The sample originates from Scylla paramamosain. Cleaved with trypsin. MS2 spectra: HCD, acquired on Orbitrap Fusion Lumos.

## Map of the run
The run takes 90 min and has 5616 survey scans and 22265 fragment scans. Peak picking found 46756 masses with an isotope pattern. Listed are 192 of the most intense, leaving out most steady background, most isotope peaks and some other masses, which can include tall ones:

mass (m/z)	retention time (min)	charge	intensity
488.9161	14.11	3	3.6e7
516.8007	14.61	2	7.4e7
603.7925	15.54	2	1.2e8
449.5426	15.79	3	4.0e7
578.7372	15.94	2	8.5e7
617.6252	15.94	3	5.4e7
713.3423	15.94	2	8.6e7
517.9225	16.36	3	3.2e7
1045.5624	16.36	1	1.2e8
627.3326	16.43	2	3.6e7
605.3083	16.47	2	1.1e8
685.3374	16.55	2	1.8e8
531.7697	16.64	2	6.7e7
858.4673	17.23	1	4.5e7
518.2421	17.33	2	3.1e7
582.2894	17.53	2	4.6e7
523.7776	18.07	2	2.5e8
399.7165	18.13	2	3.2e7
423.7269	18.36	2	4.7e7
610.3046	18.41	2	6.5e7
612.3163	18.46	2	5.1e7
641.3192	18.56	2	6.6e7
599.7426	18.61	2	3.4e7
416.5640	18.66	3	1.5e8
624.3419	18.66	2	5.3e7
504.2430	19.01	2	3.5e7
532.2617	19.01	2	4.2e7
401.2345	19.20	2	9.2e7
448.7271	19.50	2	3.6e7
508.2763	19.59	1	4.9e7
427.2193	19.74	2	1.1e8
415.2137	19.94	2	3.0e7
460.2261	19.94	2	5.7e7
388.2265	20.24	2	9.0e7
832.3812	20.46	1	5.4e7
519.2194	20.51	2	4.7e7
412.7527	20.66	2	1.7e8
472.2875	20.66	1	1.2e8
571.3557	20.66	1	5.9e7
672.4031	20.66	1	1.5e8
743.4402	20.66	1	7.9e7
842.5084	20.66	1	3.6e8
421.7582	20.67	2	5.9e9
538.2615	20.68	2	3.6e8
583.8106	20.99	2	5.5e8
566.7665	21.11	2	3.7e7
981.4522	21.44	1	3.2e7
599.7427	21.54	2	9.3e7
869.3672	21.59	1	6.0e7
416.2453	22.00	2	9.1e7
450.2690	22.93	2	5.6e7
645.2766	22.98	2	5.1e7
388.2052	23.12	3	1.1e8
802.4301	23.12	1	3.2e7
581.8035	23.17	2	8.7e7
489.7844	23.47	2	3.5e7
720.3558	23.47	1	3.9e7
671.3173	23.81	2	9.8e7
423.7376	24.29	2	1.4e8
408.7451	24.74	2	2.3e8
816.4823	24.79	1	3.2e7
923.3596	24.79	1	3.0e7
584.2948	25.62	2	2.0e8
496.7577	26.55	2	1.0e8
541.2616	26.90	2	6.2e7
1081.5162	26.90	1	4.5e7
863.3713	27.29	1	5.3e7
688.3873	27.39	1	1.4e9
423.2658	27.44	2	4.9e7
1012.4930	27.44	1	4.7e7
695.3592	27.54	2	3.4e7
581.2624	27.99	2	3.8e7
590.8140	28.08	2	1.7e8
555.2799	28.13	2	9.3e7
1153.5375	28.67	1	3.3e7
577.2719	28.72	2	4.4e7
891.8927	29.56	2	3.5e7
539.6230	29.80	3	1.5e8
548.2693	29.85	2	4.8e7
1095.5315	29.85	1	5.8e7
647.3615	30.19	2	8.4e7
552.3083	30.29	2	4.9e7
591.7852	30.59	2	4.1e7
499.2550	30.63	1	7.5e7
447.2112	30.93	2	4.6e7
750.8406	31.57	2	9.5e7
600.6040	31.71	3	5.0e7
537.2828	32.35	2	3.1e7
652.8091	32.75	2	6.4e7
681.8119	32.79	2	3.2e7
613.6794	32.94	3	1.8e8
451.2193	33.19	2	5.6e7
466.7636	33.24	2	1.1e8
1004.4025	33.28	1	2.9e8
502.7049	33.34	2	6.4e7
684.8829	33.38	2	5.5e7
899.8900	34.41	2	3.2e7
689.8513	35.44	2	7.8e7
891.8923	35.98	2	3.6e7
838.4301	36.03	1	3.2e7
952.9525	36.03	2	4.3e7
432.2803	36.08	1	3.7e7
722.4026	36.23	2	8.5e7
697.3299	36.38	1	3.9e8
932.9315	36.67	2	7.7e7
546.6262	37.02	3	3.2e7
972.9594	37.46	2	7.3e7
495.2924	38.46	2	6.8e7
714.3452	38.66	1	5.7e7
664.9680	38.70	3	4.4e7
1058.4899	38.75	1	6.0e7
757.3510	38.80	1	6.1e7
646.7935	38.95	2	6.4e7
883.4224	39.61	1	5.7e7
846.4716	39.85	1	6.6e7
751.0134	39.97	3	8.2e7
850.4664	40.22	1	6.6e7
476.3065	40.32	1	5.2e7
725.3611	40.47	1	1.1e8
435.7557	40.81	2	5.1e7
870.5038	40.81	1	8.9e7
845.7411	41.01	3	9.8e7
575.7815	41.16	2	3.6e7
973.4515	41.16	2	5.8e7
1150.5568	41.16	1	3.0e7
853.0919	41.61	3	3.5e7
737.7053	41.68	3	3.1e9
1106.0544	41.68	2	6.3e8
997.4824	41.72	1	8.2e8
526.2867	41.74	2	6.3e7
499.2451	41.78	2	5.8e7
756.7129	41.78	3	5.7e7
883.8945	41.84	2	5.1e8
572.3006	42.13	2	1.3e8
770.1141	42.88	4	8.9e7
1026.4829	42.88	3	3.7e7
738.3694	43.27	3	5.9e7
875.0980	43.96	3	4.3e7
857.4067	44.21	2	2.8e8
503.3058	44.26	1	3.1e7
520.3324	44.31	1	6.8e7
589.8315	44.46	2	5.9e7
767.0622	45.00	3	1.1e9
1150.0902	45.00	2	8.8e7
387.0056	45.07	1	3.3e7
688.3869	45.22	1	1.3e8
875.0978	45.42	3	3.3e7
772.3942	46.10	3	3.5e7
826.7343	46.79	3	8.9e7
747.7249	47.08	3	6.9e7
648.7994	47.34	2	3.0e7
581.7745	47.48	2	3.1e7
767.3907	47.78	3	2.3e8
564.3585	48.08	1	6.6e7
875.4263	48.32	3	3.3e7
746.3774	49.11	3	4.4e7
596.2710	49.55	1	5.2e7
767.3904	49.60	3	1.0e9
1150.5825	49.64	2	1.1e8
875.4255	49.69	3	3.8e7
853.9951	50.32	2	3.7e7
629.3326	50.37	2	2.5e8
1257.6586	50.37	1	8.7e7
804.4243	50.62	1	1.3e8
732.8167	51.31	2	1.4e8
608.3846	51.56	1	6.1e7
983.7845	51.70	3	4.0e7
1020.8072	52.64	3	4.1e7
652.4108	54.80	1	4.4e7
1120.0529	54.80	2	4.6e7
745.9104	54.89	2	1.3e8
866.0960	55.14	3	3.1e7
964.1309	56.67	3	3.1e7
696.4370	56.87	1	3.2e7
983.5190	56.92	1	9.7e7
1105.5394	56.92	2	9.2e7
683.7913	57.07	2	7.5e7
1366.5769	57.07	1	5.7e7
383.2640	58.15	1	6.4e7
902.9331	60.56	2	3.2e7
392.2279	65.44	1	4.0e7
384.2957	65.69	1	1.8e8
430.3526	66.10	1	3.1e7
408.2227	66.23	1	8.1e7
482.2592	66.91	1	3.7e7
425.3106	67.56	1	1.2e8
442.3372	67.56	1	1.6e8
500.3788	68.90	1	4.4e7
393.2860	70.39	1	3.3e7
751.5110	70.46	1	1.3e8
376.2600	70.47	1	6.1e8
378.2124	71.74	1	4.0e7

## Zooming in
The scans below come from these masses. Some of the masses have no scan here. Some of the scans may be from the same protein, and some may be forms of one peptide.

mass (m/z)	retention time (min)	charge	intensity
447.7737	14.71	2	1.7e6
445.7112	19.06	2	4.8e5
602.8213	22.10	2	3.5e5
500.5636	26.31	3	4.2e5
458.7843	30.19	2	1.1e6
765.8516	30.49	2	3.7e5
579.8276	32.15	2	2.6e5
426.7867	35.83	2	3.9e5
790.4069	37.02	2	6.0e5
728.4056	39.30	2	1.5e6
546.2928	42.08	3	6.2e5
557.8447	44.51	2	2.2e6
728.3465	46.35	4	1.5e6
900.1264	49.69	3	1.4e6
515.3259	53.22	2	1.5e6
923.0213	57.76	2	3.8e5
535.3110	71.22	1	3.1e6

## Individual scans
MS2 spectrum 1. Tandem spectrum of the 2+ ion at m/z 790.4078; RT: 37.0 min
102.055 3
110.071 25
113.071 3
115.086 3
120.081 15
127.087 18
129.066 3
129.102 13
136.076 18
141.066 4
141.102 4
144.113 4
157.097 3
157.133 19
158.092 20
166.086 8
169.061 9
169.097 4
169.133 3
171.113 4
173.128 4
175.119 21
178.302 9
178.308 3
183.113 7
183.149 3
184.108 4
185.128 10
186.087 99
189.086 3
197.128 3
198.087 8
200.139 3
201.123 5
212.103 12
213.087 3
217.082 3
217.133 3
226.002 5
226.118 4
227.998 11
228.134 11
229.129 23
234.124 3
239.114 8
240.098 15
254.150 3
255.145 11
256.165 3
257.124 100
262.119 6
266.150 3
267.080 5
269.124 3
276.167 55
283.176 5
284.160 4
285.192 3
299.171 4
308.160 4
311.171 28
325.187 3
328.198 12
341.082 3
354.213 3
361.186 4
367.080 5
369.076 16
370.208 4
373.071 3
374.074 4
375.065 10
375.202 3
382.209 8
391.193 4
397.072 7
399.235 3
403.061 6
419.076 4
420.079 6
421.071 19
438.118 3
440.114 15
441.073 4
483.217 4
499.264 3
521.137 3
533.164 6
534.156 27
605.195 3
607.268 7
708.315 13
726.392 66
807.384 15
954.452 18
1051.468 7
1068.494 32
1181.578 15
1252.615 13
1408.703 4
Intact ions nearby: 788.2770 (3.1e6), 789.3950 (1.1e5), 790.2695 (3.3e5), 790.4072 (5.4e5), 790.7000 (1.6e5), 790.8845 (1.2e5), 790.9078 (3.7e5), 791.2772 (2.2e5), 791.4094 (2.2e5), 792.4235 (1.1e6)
Matches:
1. K[+43.0058]GVAINFVTSEDTR | 90%
Source protein: Eukaryotic initiation factor 4A (O3P69_006592, A0AAW0U6S6)
Fragment matches: y1 at 175.12, y2 at 276.17, y3 at 391.19, y5 at 607.27, y6 at 708.32, y7 at 807.38, y8 at 954.45, y9 at 1068.49, y10 at 1181.58, y11 at 1252.62, y13 at 1408.70, b2 at 229.13, b3 at 328.20, b4 at 399.24, y1-NH3 at 158.09, y9-NH3 at 1051.47, b2-NH3 at 212.10, b3-NH3 at 311.17, b4-NH3 at 382.21, a1 at 144.11, int(GVA) at 228.13, int(AIN) at 299.17, int(NFV) at 361.19, int(INF) at 375.20, Imm-E at 102.06, Imm-F at 120.08

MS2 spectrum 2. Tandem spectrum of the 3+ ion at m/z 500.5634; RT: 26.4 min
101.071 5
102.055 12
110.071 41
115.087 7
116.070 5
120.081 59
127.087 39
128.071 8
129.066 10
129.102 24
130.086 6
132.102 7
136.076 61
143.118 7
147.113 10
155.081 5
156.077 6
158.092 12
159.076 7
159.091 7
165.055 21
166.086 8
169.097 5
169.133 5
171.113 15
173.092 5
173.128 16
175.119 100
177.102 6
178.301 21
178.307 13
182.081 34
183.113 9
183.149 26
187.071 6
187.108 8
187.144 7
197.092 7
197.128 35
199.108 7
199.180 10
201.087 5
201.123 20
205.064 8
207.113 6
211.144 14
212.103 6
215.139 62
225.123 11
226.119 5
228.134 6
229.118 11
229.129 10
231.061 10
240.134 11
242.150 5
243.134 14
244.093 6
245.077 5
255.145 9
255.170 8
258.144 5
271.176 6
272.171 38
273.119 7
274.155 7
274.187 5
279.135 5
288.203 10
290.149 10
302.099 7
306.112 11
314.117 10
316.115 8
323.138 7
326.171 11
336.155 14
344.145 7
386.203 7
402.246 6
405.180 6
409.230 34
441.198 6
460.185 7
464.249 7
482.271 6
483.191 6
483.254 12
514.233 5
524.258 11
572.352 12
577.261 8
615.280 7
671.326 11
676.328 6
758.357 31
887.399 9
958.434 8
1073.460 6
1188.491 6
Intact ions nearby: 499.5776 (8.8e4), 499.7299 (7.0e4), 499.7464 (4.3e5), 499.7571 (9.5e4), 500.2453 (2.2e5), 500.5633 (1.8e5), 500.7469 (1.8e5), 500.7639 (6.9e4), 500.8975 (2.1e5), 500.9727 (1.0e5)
Matches:
1. TPLDDAESFDHPR | 99%
Source protein: glutaminase (O3P69_016770, A0AAW0SZF9)
Fragment matches: y1 at 175.12, y2 at 272.17, y3 at 409.23, y4 at 524.26, y5 at 671.33, y6 at 758.36, y7 at 887.40, y8 at 958.43, y9 at 1073.46, y10 at 1188.49, b2 at 199.11, y1-NH3 at 158.09, y2-NH3 at 255.15, a2 at 171.11, int(DDA) at 302.10, int(DAE) at 316.12, int(PLD) at 326.17, int(LDD) at 344.15, int(PLDD) at 441.20, Imm-E at 102.06, Imm-H at 110.07, Imm-F at 120.08

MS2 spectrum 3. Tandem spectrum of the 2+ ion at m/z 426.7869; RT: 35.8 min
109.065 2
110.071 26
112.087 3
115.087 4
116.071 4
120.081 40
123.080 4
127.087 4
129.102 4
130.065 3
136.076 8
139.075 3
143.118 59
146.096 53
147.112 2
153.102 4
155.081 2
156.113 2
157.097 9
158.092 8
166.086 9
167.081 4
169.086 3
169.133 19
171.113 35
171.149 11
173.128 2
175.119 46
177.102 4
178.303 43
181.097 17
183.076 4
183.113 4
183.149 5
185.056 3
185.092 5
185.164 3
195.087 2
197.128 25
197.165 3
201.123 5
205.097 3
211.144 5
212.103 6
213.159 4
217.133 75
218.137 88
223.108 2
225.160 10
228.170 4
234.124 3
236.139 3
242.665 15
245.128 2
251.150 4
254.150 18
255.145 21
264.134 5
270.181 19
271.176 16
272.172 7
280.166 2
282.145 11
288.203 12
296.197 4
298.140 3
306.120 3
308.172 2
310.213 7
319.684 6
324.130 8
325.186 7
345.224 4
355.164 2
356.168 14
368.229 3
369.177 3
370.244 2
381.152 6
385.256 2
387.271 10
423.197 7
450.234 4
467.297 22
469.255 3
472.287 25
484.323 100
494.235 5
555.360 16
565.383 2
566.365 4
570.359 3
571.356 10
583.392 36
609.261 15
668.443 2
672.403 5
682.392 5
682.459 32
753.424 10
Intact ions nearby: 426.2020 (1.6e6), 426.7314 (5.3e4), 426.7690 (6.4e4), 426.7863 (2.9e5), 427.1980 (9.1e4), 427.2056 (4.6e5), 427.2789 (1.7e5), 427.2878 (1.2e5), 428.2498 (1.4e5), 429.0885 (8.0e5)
Matches:
1. GLVVPVIR | 99%
Source protein: Dihydrolipoyllysine-residue succinyltransferase component of 2-oxoglutarate dehydrogenase complex, mitochondrial (O3P69_006326, A0AAW0U426)
Fragment matches: y1 at 175.12, y2 at 288.20, y3 at 387.27, y4 at 484.32, y4²⁺ at 242.67, y5 at 583.39, y6 at 682.46, b2 at 171.11, b3 at 270.18, y1-NH3 at 158.09, y2-NH3 at 271.18, y3-NH3 at 370.24, y4-NH3 at 467.30, y5-NH3 at 566.37, b2-H2O at 153.10, a2 at 143.12, int(VVP) at 296.20, int(PVI) at 310.21, Imm-R-NH3 at 112.09

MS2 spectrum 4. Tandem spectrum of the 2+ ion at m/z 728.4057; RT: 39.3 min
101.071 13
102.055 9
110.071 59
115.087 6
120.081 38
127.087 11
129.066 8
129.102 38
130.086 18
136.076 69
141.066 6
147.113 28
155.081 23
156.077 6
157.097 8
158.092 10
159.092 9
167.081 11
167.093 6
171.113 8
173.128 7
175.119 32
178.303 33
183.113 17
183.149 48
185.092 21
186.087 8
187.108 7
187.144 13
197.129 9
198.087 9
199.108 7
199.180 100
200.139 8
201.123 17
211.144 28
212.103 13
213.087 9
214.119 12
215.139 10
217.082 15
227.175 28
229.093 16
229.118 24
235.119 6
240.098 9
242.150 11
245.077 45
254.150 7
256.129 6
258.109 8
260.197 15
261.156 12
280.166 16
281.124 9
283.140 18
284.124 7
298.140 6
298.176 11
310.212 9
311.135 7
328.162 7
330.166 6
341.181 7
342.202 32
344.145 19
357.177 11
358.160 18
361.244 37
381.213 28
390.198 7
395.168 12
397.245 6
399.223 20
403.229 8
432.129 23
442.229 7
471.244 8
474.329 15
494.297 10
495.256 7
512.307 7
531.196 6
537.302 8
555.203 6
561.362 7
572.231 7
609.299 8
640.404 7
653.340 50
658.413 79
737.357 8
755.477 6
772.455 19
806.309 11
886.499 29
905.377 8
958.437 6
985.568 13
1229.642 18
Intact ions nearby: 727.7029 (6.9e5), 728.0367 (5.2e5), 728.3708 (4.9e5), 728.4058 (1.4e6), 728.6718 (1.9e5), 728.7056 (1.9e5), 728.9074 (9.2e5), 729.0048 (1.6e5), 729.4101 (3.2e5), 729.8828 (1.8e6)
Matches:
1. LLDEVNNPSITLK | 99%
Source protein: Cytochrome c oxidase subunit 2 (COX2, C1KGZ2)
Fragment matches: y1 at 147.11, y2 at 260.20, y3 at 361.24, y4 at 474.33, y5 at 561.36, y6 at 658.41, y7 at 772.46, y8 at 886.50, y9 at 985.57, y11 at 1229.64, b2 at 227.18, b3 at 342.20, b4 at 471.24, y1-H2O at 129.10, y1-NH3 at 130.09, y6-H2O at 640.40, a2 at 199.18, int(PSI-H2O) at 280.17, int(PSI) at 298.18, int(VNN) at 328.16, int(DEV) at 344.15, int(LDE) at 358.16, int(PSIT) at 399.22, int(PSITL) at 512.31, Imm-E at 102.06

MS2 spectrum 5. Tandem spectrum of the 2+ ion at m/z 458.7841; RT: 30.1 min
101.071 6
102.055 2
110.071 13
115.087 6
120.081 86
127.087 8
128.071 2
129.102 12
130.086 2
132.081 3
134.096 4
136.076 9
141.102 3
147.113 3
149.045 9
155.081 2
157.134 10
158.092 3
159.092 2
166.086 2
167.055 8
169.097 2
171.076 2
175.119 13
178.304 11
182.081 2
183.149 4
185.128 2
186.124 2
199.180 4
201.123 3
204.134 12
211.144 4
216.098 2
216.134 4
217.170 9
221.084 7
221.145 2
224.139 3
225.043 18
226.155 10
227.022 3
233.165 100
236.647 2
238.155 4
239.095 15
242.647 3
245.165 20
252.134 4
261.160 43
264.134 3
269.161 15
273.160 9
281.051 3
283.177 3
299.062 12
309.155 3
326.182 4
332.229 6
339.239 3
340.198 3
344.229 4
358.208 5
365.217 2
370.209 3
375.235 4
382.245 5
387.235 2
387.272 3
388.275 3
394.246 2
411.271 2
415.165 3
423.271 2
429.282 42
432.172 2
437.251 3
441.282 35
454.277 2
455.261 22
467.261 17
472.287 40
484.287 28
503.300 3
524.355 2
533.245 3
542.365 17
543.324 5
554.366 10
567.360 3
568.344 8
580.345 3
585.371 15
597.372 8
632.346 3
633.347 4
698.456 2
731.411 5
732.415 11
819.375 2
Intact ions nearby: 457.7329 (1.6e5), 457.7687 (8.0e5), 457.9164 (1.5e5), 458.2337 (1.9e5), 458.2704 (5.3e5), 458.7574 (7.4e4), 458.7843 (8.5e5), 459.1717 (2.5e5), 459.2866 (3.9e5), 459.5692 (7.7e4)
Matches:
1. FIALPSLR | 98%
Source protein: Cytochrome c oxidase subunit 2 (COX2, C1KGZ2)
Fragment matches: y1 at 175.12, y3 at 375.24, y4 at 472.29, y4²⁺ at 236.65, y5 at 585.37, b2 at 261.16, y1-NH3 at 158.09, y3-NH3 at 358.21, y4-H2O at 454.28, y4-NH3 at 455.26, y5-H2O at 567.36, y5-NH3 at 568.34, a2 at 233.17, Imm-F at 120.08

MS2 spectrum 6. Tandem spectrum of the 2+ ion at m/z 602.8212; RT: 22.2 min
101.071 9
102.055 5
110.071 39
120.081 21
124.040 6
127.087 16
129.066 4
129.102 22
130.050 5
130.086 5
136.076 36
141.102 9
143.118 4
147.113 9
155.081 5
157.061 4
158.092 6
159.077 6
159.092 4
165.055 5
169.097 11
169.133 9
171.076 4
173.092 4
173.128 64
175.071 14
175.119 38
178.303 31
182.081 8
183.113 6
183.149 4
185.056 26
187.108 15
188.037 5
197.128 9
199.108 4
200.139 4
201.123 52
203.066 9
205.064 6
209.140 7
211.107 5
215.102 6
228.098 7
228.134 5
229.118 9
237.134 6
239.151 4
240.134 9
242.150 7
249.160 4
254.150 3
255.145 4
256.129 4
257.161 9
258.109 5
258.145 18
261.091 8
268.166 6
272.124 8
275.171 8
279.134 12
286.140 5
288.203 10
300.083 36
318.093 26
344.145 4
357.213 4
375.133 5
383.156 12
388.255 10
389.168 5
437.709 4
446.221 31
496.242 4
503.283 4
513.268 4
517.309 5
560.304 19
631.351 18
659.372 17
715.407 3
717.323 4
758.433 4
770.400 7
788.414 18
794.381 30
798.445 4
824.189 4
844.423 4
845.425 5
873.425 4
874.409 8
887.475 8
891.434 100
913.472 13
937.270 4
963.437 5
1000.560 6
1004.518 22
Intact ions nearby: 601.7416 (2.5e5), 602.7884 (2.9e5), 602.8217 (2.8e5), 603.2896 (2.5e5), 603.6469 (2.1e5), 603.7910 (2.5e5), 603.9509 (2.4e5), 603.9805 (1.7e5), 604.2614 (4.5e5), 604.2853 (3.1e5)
Matches:
1. TVLPM[+31.9898]NTQIR | 90%
Source protein: Cytochrome c oxidase subunit 2 (COX2, C1KGZ2)
Fragment matches: y1 at 175.12, y2 at 288.20, y4 at 517.31, y5 at 631.35, y6 at 794.38, y7 at 891.43, y7²⁺ at 446.22, y8 at 1004.52, b2 at 201.12, y1-NH3 at 158.09, y7-H2O at 873.43, y7-NH3 at 874.41, y7-NH3²⁺ at 437.71, b2-H2O at 183.11, a2 at 173.13, int(PM[+31.9898]N) at 375.13, int(PM[+31.9898]NTQI) at 717.32, Imm-Q at 101.07

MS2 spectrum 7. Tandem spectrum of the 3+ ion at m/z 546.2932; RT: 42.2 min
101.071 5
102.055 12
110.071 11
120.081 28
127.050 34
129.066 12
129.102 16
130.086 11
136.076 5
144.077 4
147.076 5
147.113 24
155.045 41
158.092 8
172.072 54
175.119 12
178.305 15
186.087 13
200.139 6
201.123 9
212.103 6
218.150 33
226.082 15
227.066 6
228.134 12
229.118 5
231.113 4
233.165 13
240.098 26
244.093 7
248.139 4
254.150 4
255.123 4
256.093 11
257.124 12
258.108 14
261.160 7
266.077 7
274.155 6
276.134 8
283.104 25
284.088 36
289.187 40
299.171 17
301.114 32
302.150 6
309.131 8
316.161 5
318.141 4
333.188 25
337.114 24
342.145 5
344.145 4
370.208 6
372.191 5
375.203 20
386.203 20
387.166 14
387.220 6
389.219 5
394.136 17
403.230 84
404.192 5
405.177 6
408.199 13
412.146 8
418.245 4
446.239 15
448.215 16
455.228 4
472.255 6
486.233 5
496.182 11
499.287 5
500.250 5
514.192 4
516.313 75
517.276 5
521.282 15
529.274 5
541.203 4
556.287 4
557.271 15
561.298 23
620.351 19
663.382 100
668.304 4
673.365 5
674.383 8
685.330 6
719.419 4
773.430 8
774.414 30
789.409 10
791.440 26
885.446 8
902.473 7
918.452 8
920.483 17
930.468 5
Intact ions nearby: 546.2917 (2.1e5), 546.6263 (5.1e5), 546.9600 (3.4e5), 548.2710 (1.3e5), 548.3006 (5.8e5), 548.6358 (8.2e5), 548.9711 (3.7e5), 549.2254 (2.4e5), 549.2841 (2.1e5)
Matches:
1. GHNVLVVEDIIDTGR | 90%
Source protein: Hypoxanthine phosphoribosyltransferase (O3P69_014240, A0AAW0TB21)
Fragment matches: y1 at 175.12, y3 at 333.19, y4 at 448.22, y5 at 561.30, y6 at 674.38, y7 at 789.41, y8 at 918.45, b3 at 309.13, b4 at 408.20, b5 at 521.28, b6 at 620.35, b7 at 719.42, y1-NH3 at 158.09, y3-NH3 at 316.16, y7-H2O²⁺ at 386.20, Imm-E at 102.06, Imm-H at 110.07

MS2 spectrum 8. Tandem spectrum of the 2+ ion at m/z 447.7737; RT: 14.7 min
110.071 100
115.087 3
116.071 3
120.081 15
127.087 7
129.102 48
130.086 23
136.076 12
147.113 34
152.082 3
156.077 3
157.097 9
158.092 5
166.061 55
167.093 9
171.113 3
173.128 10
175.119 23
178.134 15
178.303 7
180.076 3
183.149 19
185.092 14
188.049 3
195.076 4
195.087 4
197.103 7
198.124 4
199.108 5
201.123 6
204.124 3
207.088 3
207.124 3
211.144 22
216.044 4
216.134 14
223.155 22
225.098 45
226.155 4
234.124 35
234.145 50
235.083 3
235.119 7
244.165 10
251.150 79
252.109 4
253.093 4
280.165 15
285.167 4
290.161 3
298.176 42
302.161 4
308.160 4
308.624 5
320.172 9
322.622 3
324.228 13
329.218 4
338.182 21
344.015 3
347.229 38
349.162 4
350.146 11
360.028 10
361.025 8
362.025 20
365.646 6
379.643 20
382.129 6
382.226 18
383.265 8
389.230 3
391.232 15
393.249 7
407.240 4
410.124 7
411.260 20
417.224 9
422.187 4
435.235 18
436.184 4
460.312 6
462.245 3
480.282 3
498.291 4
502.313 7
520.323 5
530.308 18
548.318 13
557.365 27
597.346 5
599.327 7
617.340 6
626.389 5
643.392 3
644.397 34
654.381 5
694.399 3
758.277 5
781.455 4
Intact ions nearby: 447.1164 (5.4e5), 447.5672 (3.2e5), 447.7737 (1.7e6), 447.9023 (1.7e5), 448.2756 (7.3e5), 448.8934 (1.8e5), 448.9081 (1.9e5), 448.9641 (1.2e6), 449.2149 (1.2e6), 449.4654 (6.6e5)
Matches:
1. IHSPILSK | 99%
Source protein: Tyrosinase copper-binding domain-containing protein (O3P69_004988, A0AAW0UDF1)
Fragment matches: y1 at 147.11, y2 at 234.15, y3 at 347.23, y4 at 460.31, y5 at 557.37, y6 at 644.40, y7 at 781.46, y7²⁺ at 391.23, b2 at 251.15, b3 at 338.18, b4 at 435.24, b5 at 548.32, y1-H2O at 129.10, y1-NH3 at 130.09, y2-H2O at 216.13, y3-H2O at 329.22, y6-H2O at 626.39, y7-H2O²⁺ at 382.23, b3-H2O at 320.17, b4-H2O at 417.22, b5-H2O at 530.31, b6-H2O at 643.39, a2 at 223.16, a4 at 407.24, a5 at 520.32, int(SP-CO) at 157.10, int(LS-CO) at 173.13, int(PI-CO) at 183.15, int(SP) at 185.09, int(HS-CO) at 197.10, int(LS) at 201.12, int(HS-H2O) at 207.09, int(PI) at 211.14, int(HS) at 225.10, int(SPI-H2O) at 280.17, int(SPI) at 298.18, int(PIL) at 324.23, int(SPIL) at 411.26, Imm-H at 110.07

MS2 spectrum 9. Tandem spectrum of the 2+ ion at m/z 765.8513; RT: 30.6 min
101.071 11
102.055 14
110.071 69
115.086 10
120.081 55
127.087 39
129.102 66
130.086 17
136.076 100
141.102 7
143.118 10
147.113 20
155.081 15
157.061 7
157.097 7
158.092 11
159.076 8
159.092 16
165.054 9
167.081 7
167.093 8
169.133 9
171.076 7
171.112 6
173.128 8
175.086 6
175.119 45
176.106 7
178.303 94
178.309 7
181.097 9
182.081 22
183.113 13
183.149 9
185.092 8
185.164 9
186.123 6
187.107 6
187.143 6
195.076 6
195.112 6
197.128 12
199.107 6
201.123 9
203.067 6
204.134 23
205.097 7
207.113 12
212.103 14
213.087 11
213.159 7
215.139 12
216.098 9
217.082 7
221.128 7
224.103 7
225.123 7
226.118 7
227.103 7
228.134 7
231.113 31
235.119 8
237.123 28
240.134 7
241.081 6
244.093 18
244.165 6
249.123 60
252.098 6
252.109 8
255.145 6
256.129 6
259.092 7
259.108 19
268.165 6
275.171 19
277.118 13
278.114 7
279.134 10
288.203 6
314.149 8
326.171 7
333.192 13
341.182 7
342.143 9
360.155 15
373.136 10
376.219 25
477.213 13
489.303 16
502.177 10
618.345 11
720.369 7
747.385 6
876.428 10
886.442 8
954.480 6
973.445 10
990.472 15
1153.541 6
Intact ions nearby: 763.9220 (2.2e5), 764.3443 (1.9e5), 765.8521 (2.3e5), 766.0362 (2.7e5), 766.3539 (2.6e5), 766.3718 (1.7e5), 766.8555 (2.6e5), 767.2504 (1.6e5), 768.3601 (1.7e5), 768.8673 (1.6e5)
Matches:
1. EFTYNEEELTAGK | 99%
Source protein: V-type proton ATPase subunit C (O3P69_009993, A0AAW0SPP5)
Fragment matches: y1 at 147.11, y2 at 204.13, y3 at 275.17, y4 at 376.22, y5 at 489.30, y6 at 618.35, y7 at 747.39, y8 at 876.43, y9 at 990.47, y10 at 1153.54, b2 at 277.12, y1-H2O at 129.10, y1-NH3 at 130.09, y2-H2O at 186.12, y2-NH3 at 187.11, y9-NH3 at 973.45, b2-H2O at 259.11, b3-H2O at 360.16, a1 at 102.06, a2 at 249.12, int(NEE) at 373.14, int(NEEE) at 502.18, Imm-F at 120.08, Imm-Y at 136.08

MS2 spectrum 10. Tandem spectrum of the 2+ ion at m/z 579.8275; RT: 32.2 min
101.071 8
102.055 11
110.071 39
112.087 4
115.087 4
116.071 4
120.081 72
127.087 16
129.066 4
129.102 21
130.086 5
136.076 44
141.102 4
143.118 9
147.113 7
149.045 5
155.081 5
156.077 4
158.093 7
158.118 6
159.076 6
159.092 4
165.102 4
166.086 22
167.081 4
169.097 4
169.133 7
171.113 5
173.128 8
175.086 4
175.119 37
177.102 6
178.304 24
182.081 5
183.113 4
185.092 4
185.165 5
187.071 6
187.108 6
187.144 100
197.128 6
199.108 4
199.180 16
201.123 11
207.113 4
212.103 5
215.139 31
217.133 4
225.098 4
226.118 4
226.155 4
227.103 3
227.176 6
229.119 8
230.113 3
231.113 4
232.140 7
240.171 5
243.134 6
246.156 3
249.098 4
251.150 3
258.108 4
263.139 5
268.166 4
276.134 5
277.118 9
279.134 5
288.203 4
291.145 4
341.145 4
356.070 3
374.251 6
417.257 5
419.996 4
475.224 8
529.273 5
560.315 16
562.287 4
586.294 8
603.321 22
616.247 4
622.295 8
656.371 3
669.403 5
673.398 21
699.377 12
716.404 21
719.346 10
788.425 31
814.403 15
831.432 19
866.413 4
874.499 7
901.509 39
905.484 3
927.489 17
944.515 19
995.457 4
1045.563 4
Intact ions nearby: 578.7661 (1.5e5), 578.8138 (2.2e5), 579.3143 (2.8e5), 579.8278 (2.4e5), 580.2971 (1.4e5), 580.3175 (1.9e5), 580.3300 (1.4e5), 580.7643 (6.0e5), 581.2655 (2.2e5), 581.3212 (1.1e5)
Matches:
1. TIIDLGEK[+43.0058]AR | 90%
Source protein: Dihydrolipoyllysine-residue succinyltransferase component of 2-oxoglutarate dehydrogenase complex, mitochondrial (O3P69_006326, A0AAW0U426)
Fragment matches: y1 at 175.12, y2 at 246.16, y3 at 417.26, y5 at 603.32, y6 at 716.40, y7 at 831.43, y8 at 944.52, b2 at 215.14, y1-NH3 at 158.09, y4-NH3 at 529.27, y5-NH3 at 586.29, y6-NH3 at 699.38, y7-NH3 at 814.40, y8-NH3 at 927.49, b2-H2O at 197.13, a2 at 187.14, Imm-E at 102.06, Imm-R-NH3 at 112.09

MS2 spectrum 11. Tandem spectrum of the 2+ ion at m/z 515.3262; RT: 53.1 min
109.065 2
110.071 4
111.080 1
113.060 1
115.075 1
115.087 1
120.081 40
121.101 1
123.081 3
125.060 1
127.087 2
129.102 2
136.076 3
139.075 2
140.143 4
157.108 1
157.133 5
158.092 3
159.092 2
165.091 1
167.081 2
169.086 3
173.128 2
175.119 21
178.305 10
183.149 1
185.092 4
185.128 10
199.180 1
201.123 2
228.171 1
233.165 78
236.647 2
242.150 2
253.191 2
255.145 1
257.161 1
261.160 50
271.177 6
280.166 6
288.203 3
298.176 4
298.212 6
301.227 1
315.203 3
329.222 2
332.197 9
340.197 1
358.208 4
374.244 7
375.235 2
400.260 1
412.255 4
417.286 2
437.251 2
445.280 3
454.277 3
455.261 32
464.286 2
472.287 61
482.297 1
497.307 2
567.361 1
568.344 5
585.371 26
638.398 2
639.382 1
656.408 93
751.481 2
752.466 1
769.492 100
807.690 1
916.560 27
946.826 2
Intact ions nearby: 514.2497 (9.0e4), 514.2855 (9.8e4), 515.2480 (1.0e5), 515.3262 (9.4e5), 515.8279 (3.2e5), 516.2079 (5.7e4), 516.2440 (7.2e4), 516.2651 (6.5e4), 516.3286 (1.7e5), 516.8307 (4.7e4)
Compared with scan 5, the neutral mass is about 113.08 Da heavier. The peaks in common include that scan's y1, y3, y4, y4²⁺ and y5. Shifted by that mass: scan 5's b2 to 374.24 (b3 here).
Matches:
1. IFIALPSLR | 99%
Source protein: Cytochrome c oxidase subunit 2 (COX2, C1KGZ2)
Fragment matches: y1 at 175.12, y2 at 288.20, y3 at 375.24, y4 at 472.29, y4²⁺ at 236.65, y5 at 585.37, y6 at 656.41, y7 at 769.49, y8 at 916.56, b2 at 261.16, b3 at 374.24, b4 at 445.28, y1-H2O at 157.11, y1-NH3 at 158.09, y2-NH3 at 271.18, y3-NH3 at 358.21, y4-H2O at 454.28, y4-NH3 at 455.26, y5-H2O at 567.36, y5-NH3 at 568.34, y6-H2O at 638.40, y6-NH3 at 639.38, y7-H2O at 751.48, y7-NH3 at 752.47, a2 at 233.17, a4 at 417.29, int(IA-CO) at 157.13, int(PS-H2O) at 167.08, int(SL-CO) at 173.13, int(PS) at 185.09, int(IA) at 185.13, int(SL) at 201.12, int(LPS-H2O) at 280.17, int(LPS) at 298.18, int(IAL) at 298.21, int(FIA) at 332.20, Imm-F at 120.08

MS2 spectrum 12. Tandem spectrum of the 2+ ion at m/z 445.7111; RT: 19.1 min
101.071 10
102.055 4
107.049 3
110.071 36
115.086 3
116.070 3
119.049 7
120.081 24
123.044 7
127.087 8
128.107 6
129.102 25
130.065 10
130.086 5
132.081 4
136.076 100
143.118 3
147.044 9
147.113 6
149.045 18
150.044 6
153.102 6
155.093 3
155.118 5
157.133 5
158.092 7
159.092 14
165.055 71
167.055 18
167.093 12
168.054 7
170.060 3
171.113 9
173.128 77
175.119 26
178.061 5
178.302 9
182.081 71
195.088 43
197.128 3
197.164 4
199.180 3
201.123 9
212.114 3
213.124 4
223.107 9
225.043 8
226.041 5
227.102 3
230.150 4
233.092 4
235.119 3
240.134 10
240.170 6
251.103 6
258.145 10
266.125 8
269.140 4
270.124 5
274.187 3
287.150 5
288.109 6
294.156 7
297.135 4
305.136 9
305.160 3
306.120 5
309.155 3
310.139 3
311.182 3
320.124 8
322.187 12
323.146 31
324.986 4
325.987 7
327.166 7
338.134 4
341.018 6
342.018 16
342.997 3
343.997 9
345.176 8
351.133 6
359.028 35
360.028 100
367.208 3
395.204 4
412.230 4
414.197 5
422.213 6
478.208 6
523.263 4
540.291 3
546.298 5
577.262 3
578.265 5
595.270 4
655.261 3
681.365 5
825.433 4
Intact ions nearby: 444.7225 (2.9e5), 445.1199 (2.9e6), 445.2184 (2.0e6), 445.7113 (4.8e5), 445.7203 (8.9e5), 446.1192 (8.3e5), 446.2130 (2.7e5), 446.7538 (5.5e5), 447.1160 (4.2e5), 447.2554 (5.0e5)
Matches:
1. TVGHQWY | 35%
2. anything else | 65%
Source protein: Cytochrome c oxidase subunit 2 (COX2, C1KGZ2), if the peptide is right
Fragment matches: y1 at 182.08, b2 at 201.12, b3 at 258.15, b4 at 395.20, b5 at 523.26, y3-H2O at 478.21, b3-H2O at 240.13, a2 at 173.13, a3 at 230.15, a4 at 367.21, int(VGH) at 294.16, int(GHQ) at 323.15, int(VGHQ) at 422.21, Imm-Q at 101.07, Imm-H at 110.07, Imm-Y at 136.08, Imm-W at 159.09

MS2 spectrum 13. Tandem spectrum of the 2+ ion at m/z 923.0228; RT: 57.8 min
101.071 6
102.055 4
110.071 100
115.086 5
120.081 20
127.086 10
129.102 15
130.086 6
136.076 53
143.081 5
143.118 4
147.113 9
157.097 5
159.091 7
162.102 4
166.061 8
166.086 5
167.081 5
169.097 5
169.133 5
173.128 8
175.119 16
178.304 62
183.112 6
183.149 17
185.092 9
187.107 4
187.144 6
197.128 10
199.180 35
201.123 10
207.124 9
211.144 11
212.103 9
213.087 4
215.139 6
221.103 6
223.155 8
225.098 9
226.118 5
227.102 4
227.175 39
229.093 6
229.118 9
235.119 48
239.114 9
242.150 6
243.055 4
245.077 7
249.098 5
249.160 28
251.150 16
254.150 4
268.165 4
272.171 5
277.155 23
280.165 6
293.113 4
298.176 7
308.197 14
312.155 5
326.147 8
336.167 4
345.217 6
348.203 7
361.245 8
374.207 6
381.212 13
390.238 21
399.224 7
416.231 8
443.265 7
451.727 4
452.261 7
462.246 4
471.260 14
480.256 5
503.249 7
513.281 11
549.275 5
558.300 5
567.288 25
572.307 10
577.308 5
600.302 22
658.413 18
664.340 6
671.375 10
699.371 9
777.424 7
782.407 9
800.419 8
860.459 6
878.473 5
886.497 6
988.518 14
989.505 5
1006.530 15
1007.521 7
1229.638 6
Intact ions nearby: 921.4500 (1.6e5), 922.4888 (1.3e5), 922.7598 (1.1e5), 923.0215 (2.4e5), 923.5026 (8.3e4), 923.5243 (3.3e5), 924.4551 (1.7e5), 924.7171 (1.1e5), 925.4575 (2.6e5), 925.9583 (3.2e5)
Relative to scan 4, this peptide measures about 389.23 Da heavier. The peaks in common include scan 4's b2, y1, y3, y6, y8 and y11.
Matches:
1. LLYLLDEVNNPSITLK | 99%
Source protein: Cytochrome c oxidase subunit 2 (COX2, C1KGZ2)
Fragment matches: y1 at 147.11, y3 at 361.25, y6 at 658.41, y8 at 886.50, y11 at 1229.64, b2 at 227.18, b3 at 390.24, y1-H2O at 129.10, y1-NH3 at 130.09, a2 at 199.18, Imm-E at 102.06, Imm-Y at 136.08

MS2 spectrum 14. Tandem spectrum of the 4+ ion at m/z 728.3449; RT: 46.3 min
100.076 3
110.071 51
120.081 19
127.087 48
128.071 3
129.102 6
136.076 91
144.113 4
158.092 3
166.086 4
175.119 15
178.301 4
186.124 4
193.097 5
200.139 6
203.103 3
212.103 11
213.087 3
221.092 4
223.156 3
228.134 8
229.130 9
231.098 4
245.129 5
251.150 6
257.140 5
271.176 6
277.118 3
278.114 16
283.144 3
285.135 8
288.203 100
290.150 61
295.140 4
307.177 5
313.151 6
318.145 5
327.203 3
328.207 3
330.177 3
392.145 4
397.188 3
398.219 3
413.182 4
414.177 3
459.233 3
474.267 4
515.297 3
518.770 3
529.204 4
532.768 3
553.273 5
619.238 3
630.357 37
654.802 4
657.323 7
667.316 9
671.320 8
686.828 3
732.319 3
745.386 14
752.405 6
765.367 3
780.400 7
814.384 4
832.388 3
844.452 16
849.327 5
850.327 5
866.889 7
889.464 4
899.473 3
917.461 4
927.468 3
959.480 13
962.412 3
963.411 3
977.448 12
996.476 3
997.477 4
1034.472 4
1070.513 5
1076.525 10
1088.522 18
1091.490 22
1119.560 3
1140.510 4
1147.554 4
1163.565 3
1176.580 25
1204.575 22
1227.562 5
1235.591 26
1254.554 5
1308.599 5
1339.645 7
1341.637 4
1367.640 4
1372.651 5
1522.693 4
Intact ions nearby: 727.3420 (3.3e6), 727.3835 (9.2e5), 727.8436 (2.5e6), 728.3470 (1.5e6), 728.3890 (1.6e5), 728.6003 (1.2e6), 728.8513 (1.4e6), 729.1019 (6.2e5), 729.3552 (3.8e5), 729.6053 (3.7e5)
Matches: no confident match

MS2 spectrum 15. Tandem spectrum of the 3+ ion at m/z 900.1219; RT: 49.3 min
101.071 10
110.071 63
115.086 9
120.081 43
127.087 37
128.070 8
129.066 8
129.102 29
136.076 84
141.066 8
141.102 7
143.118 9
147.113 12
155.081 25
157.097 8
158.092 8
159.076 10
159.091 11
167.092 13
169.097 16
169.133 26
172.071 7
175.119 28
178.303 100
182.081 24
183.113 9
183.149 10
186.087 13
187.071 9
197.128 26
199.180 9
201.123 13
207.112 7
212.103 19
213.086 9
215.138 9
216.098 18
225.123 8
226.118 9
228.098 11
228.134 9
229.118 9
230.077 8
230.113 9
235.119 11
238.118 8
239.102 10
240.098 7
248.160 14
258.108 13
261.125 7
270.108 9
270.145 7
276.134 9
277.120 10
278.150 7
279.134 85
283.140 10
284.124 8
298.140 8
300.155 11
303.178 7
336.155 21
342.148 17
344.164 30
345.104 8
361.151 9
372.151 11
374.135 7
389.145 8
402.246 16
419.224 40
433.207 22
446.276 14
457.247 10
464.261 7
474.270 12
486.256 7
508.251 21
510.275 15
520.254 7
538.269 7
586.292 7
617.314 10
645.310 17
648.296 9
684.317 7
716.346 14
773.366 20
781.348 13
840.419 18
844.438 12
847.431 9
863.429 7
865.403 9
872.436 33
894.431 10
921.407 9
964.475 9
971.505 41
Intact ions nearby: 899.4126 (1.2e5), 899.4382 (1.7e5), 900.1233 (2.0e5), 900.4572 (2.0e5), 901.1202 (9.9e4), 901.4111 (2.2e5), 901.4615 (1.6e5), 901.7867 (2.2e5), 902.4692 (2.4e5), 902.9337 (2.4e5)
Matches: no peptide assigned

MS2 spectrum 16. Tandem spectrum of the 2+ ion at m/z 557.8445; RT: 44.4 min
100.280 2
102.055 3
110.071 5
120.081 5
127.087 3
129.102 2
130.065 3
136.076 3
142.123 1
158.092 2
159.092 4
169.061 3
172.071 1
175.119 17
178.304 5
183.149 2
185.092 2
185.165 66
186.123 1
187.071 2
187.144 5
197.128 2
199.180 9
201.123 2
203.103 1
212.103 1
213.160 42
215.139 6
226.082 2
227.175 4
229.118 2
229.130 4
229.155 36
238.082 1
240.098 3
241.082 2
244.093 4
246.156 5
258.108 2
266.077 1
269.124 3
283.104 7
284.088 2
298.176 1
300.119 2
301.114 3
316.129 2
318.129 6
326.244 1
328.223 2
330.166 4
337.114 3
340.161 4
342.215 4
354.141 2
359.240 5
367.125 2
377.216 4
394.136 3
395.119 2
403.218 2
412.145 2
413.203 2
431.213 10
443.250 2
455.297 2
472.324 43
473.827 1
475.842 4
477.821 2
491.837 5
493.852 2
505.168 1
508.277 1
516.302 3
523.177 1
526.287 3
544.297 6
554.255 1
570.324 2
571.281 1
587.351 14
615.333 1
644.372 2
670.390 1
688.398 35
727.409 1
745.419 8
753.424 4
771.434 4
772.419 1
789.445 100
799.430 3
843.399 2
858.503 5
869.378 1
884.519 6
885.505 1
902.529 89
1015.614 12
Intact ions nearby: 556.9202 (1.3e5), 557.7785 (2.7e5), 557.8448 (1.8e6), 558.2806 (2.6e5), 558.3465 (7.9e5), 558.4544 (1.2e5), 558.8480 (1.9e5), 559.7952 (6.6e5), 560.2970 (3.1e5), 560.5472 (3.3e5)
Matches:
1. VLITTDLLAR | 99%
Source protein: Eukaryotic initiation factor 4A (O3P69_006592, A0AAW0U6S6)
Fragment matches: y1 at 175.12, y2 at 246.16, y3 at 359.24, y4 at 472.32, y5 at 587.35, y6 at 688.40, y7 at 789.45, y8 at 902.53, y9 at 1015.61, b2 at 213.16, b3 at 326.24, y1-NH3 at 158.09, y2-NH3 at 229.13, y3-NH3 at 342.22, y4-NH3 at 455.30, y5-NH3 at 570.32, y6-H2O at 670.39, y7-H2O at 771.43, y7-NH3 at 772.42, y8-H2O at 884.52, y8-NH3 at 885.51, a2 at 185.17, int(TT-H2O) at 185.09, int(IT-CO) at 187.14, int(IT-H2O) at 197.13, int(LI-CO) at 199.18, int(DL-CO) at 201.12, int(TT) at 203.10, int(IT) at 215.14, int(LI) at 227.18, int(DL) at 229.12, int(TTD-H2O) at 300.12, int(TTD) at 318.13, int(LIT) at 328.22, int(TDL) at 330.17, int(ITTD) at 431.21, int(TDLL) at 443.25

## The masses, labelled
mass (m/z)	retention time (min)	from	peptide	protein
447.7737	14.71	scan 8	IHSPILSK	Tyrosinase copper-binding domain-containing protein (A0AAW0UDF1)
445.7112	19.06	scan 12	TVGHQWY (only a guess)	COX2, if the peptide is right
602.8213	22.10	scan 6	TVLPM[+31.9898]NTQIR	COX2
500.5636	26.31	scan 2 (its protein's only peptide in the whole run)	TPLDDAESFDHPR	glutaminase (A0AAW0SZF9) (rests on one peptide)
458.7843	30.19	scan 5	FIALPSLR	COX2
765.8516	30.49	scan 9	EFTYNEEELTAGK	V-type proton ATPase subunit C (A0AAW0SPP5)
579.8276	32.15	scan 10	TIIDLGEK[+43.0058]AR	Dihydrolipoyllysine-residue succinyltransferase component of 2-oxoglutarate dehydrogenase complex, mitochondrial (A0AAW0U426)
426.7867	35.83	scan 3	GLVVPVIR	Dihydrolipoyllysine-residue succinyltransferase component of 2-oxoglutarate dehydrogenase complex, mitochondrial (A0AAW0U426)
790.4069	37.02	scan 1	K[+43.0058]GVAINFVTSEDTR	Eukaryotic initiation factor 4A (A0AAW0U6S6)
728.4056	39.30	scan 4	LLDEVNNPSITLK	COX2
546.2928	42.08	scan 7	GHNVLVVEDIIDTGR	Hypoxanthine phosphoribosyltransferase (A0AAW0TB21)
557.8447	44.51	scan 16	VLITTDLLAR	Eukaryotic initiation factor 4A (A0AAW0U6S6)
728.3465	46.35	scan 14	no label	-
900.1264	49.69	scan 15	no label	-
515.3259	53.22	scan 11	IFIALPSLR	COX2
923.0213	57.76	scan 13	LLYLLDEVNNPSITLK	COX2
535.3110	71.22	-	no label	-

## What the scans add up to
- Scans 1 and 16: 2 peptides of Eukaryotic initiation factor 4A (O3P69_006592, A0AAW0U6S6). These scans cover residues 351-360 and 395-408 of its 432 residues.
- Scans 3 and 10: 2 peptides of Dihydrolipoyllysine-residue succinyltransferase component of 2-oxoglutarate dehydrogenase complex, mitochondrial (O3P69_006326, A0AAW0U426). These scans cover residues 331-338 and 351-360 of its 458 residues.
- Scans 4, 5, 6, 11 and 13: 5 peptides of Cytochrome c oxidase subunit 2 (COX2, C1KGZ2). These scans cover residues 74-98 and 142-151 of its 228 residues. Scan 12 may belong here too.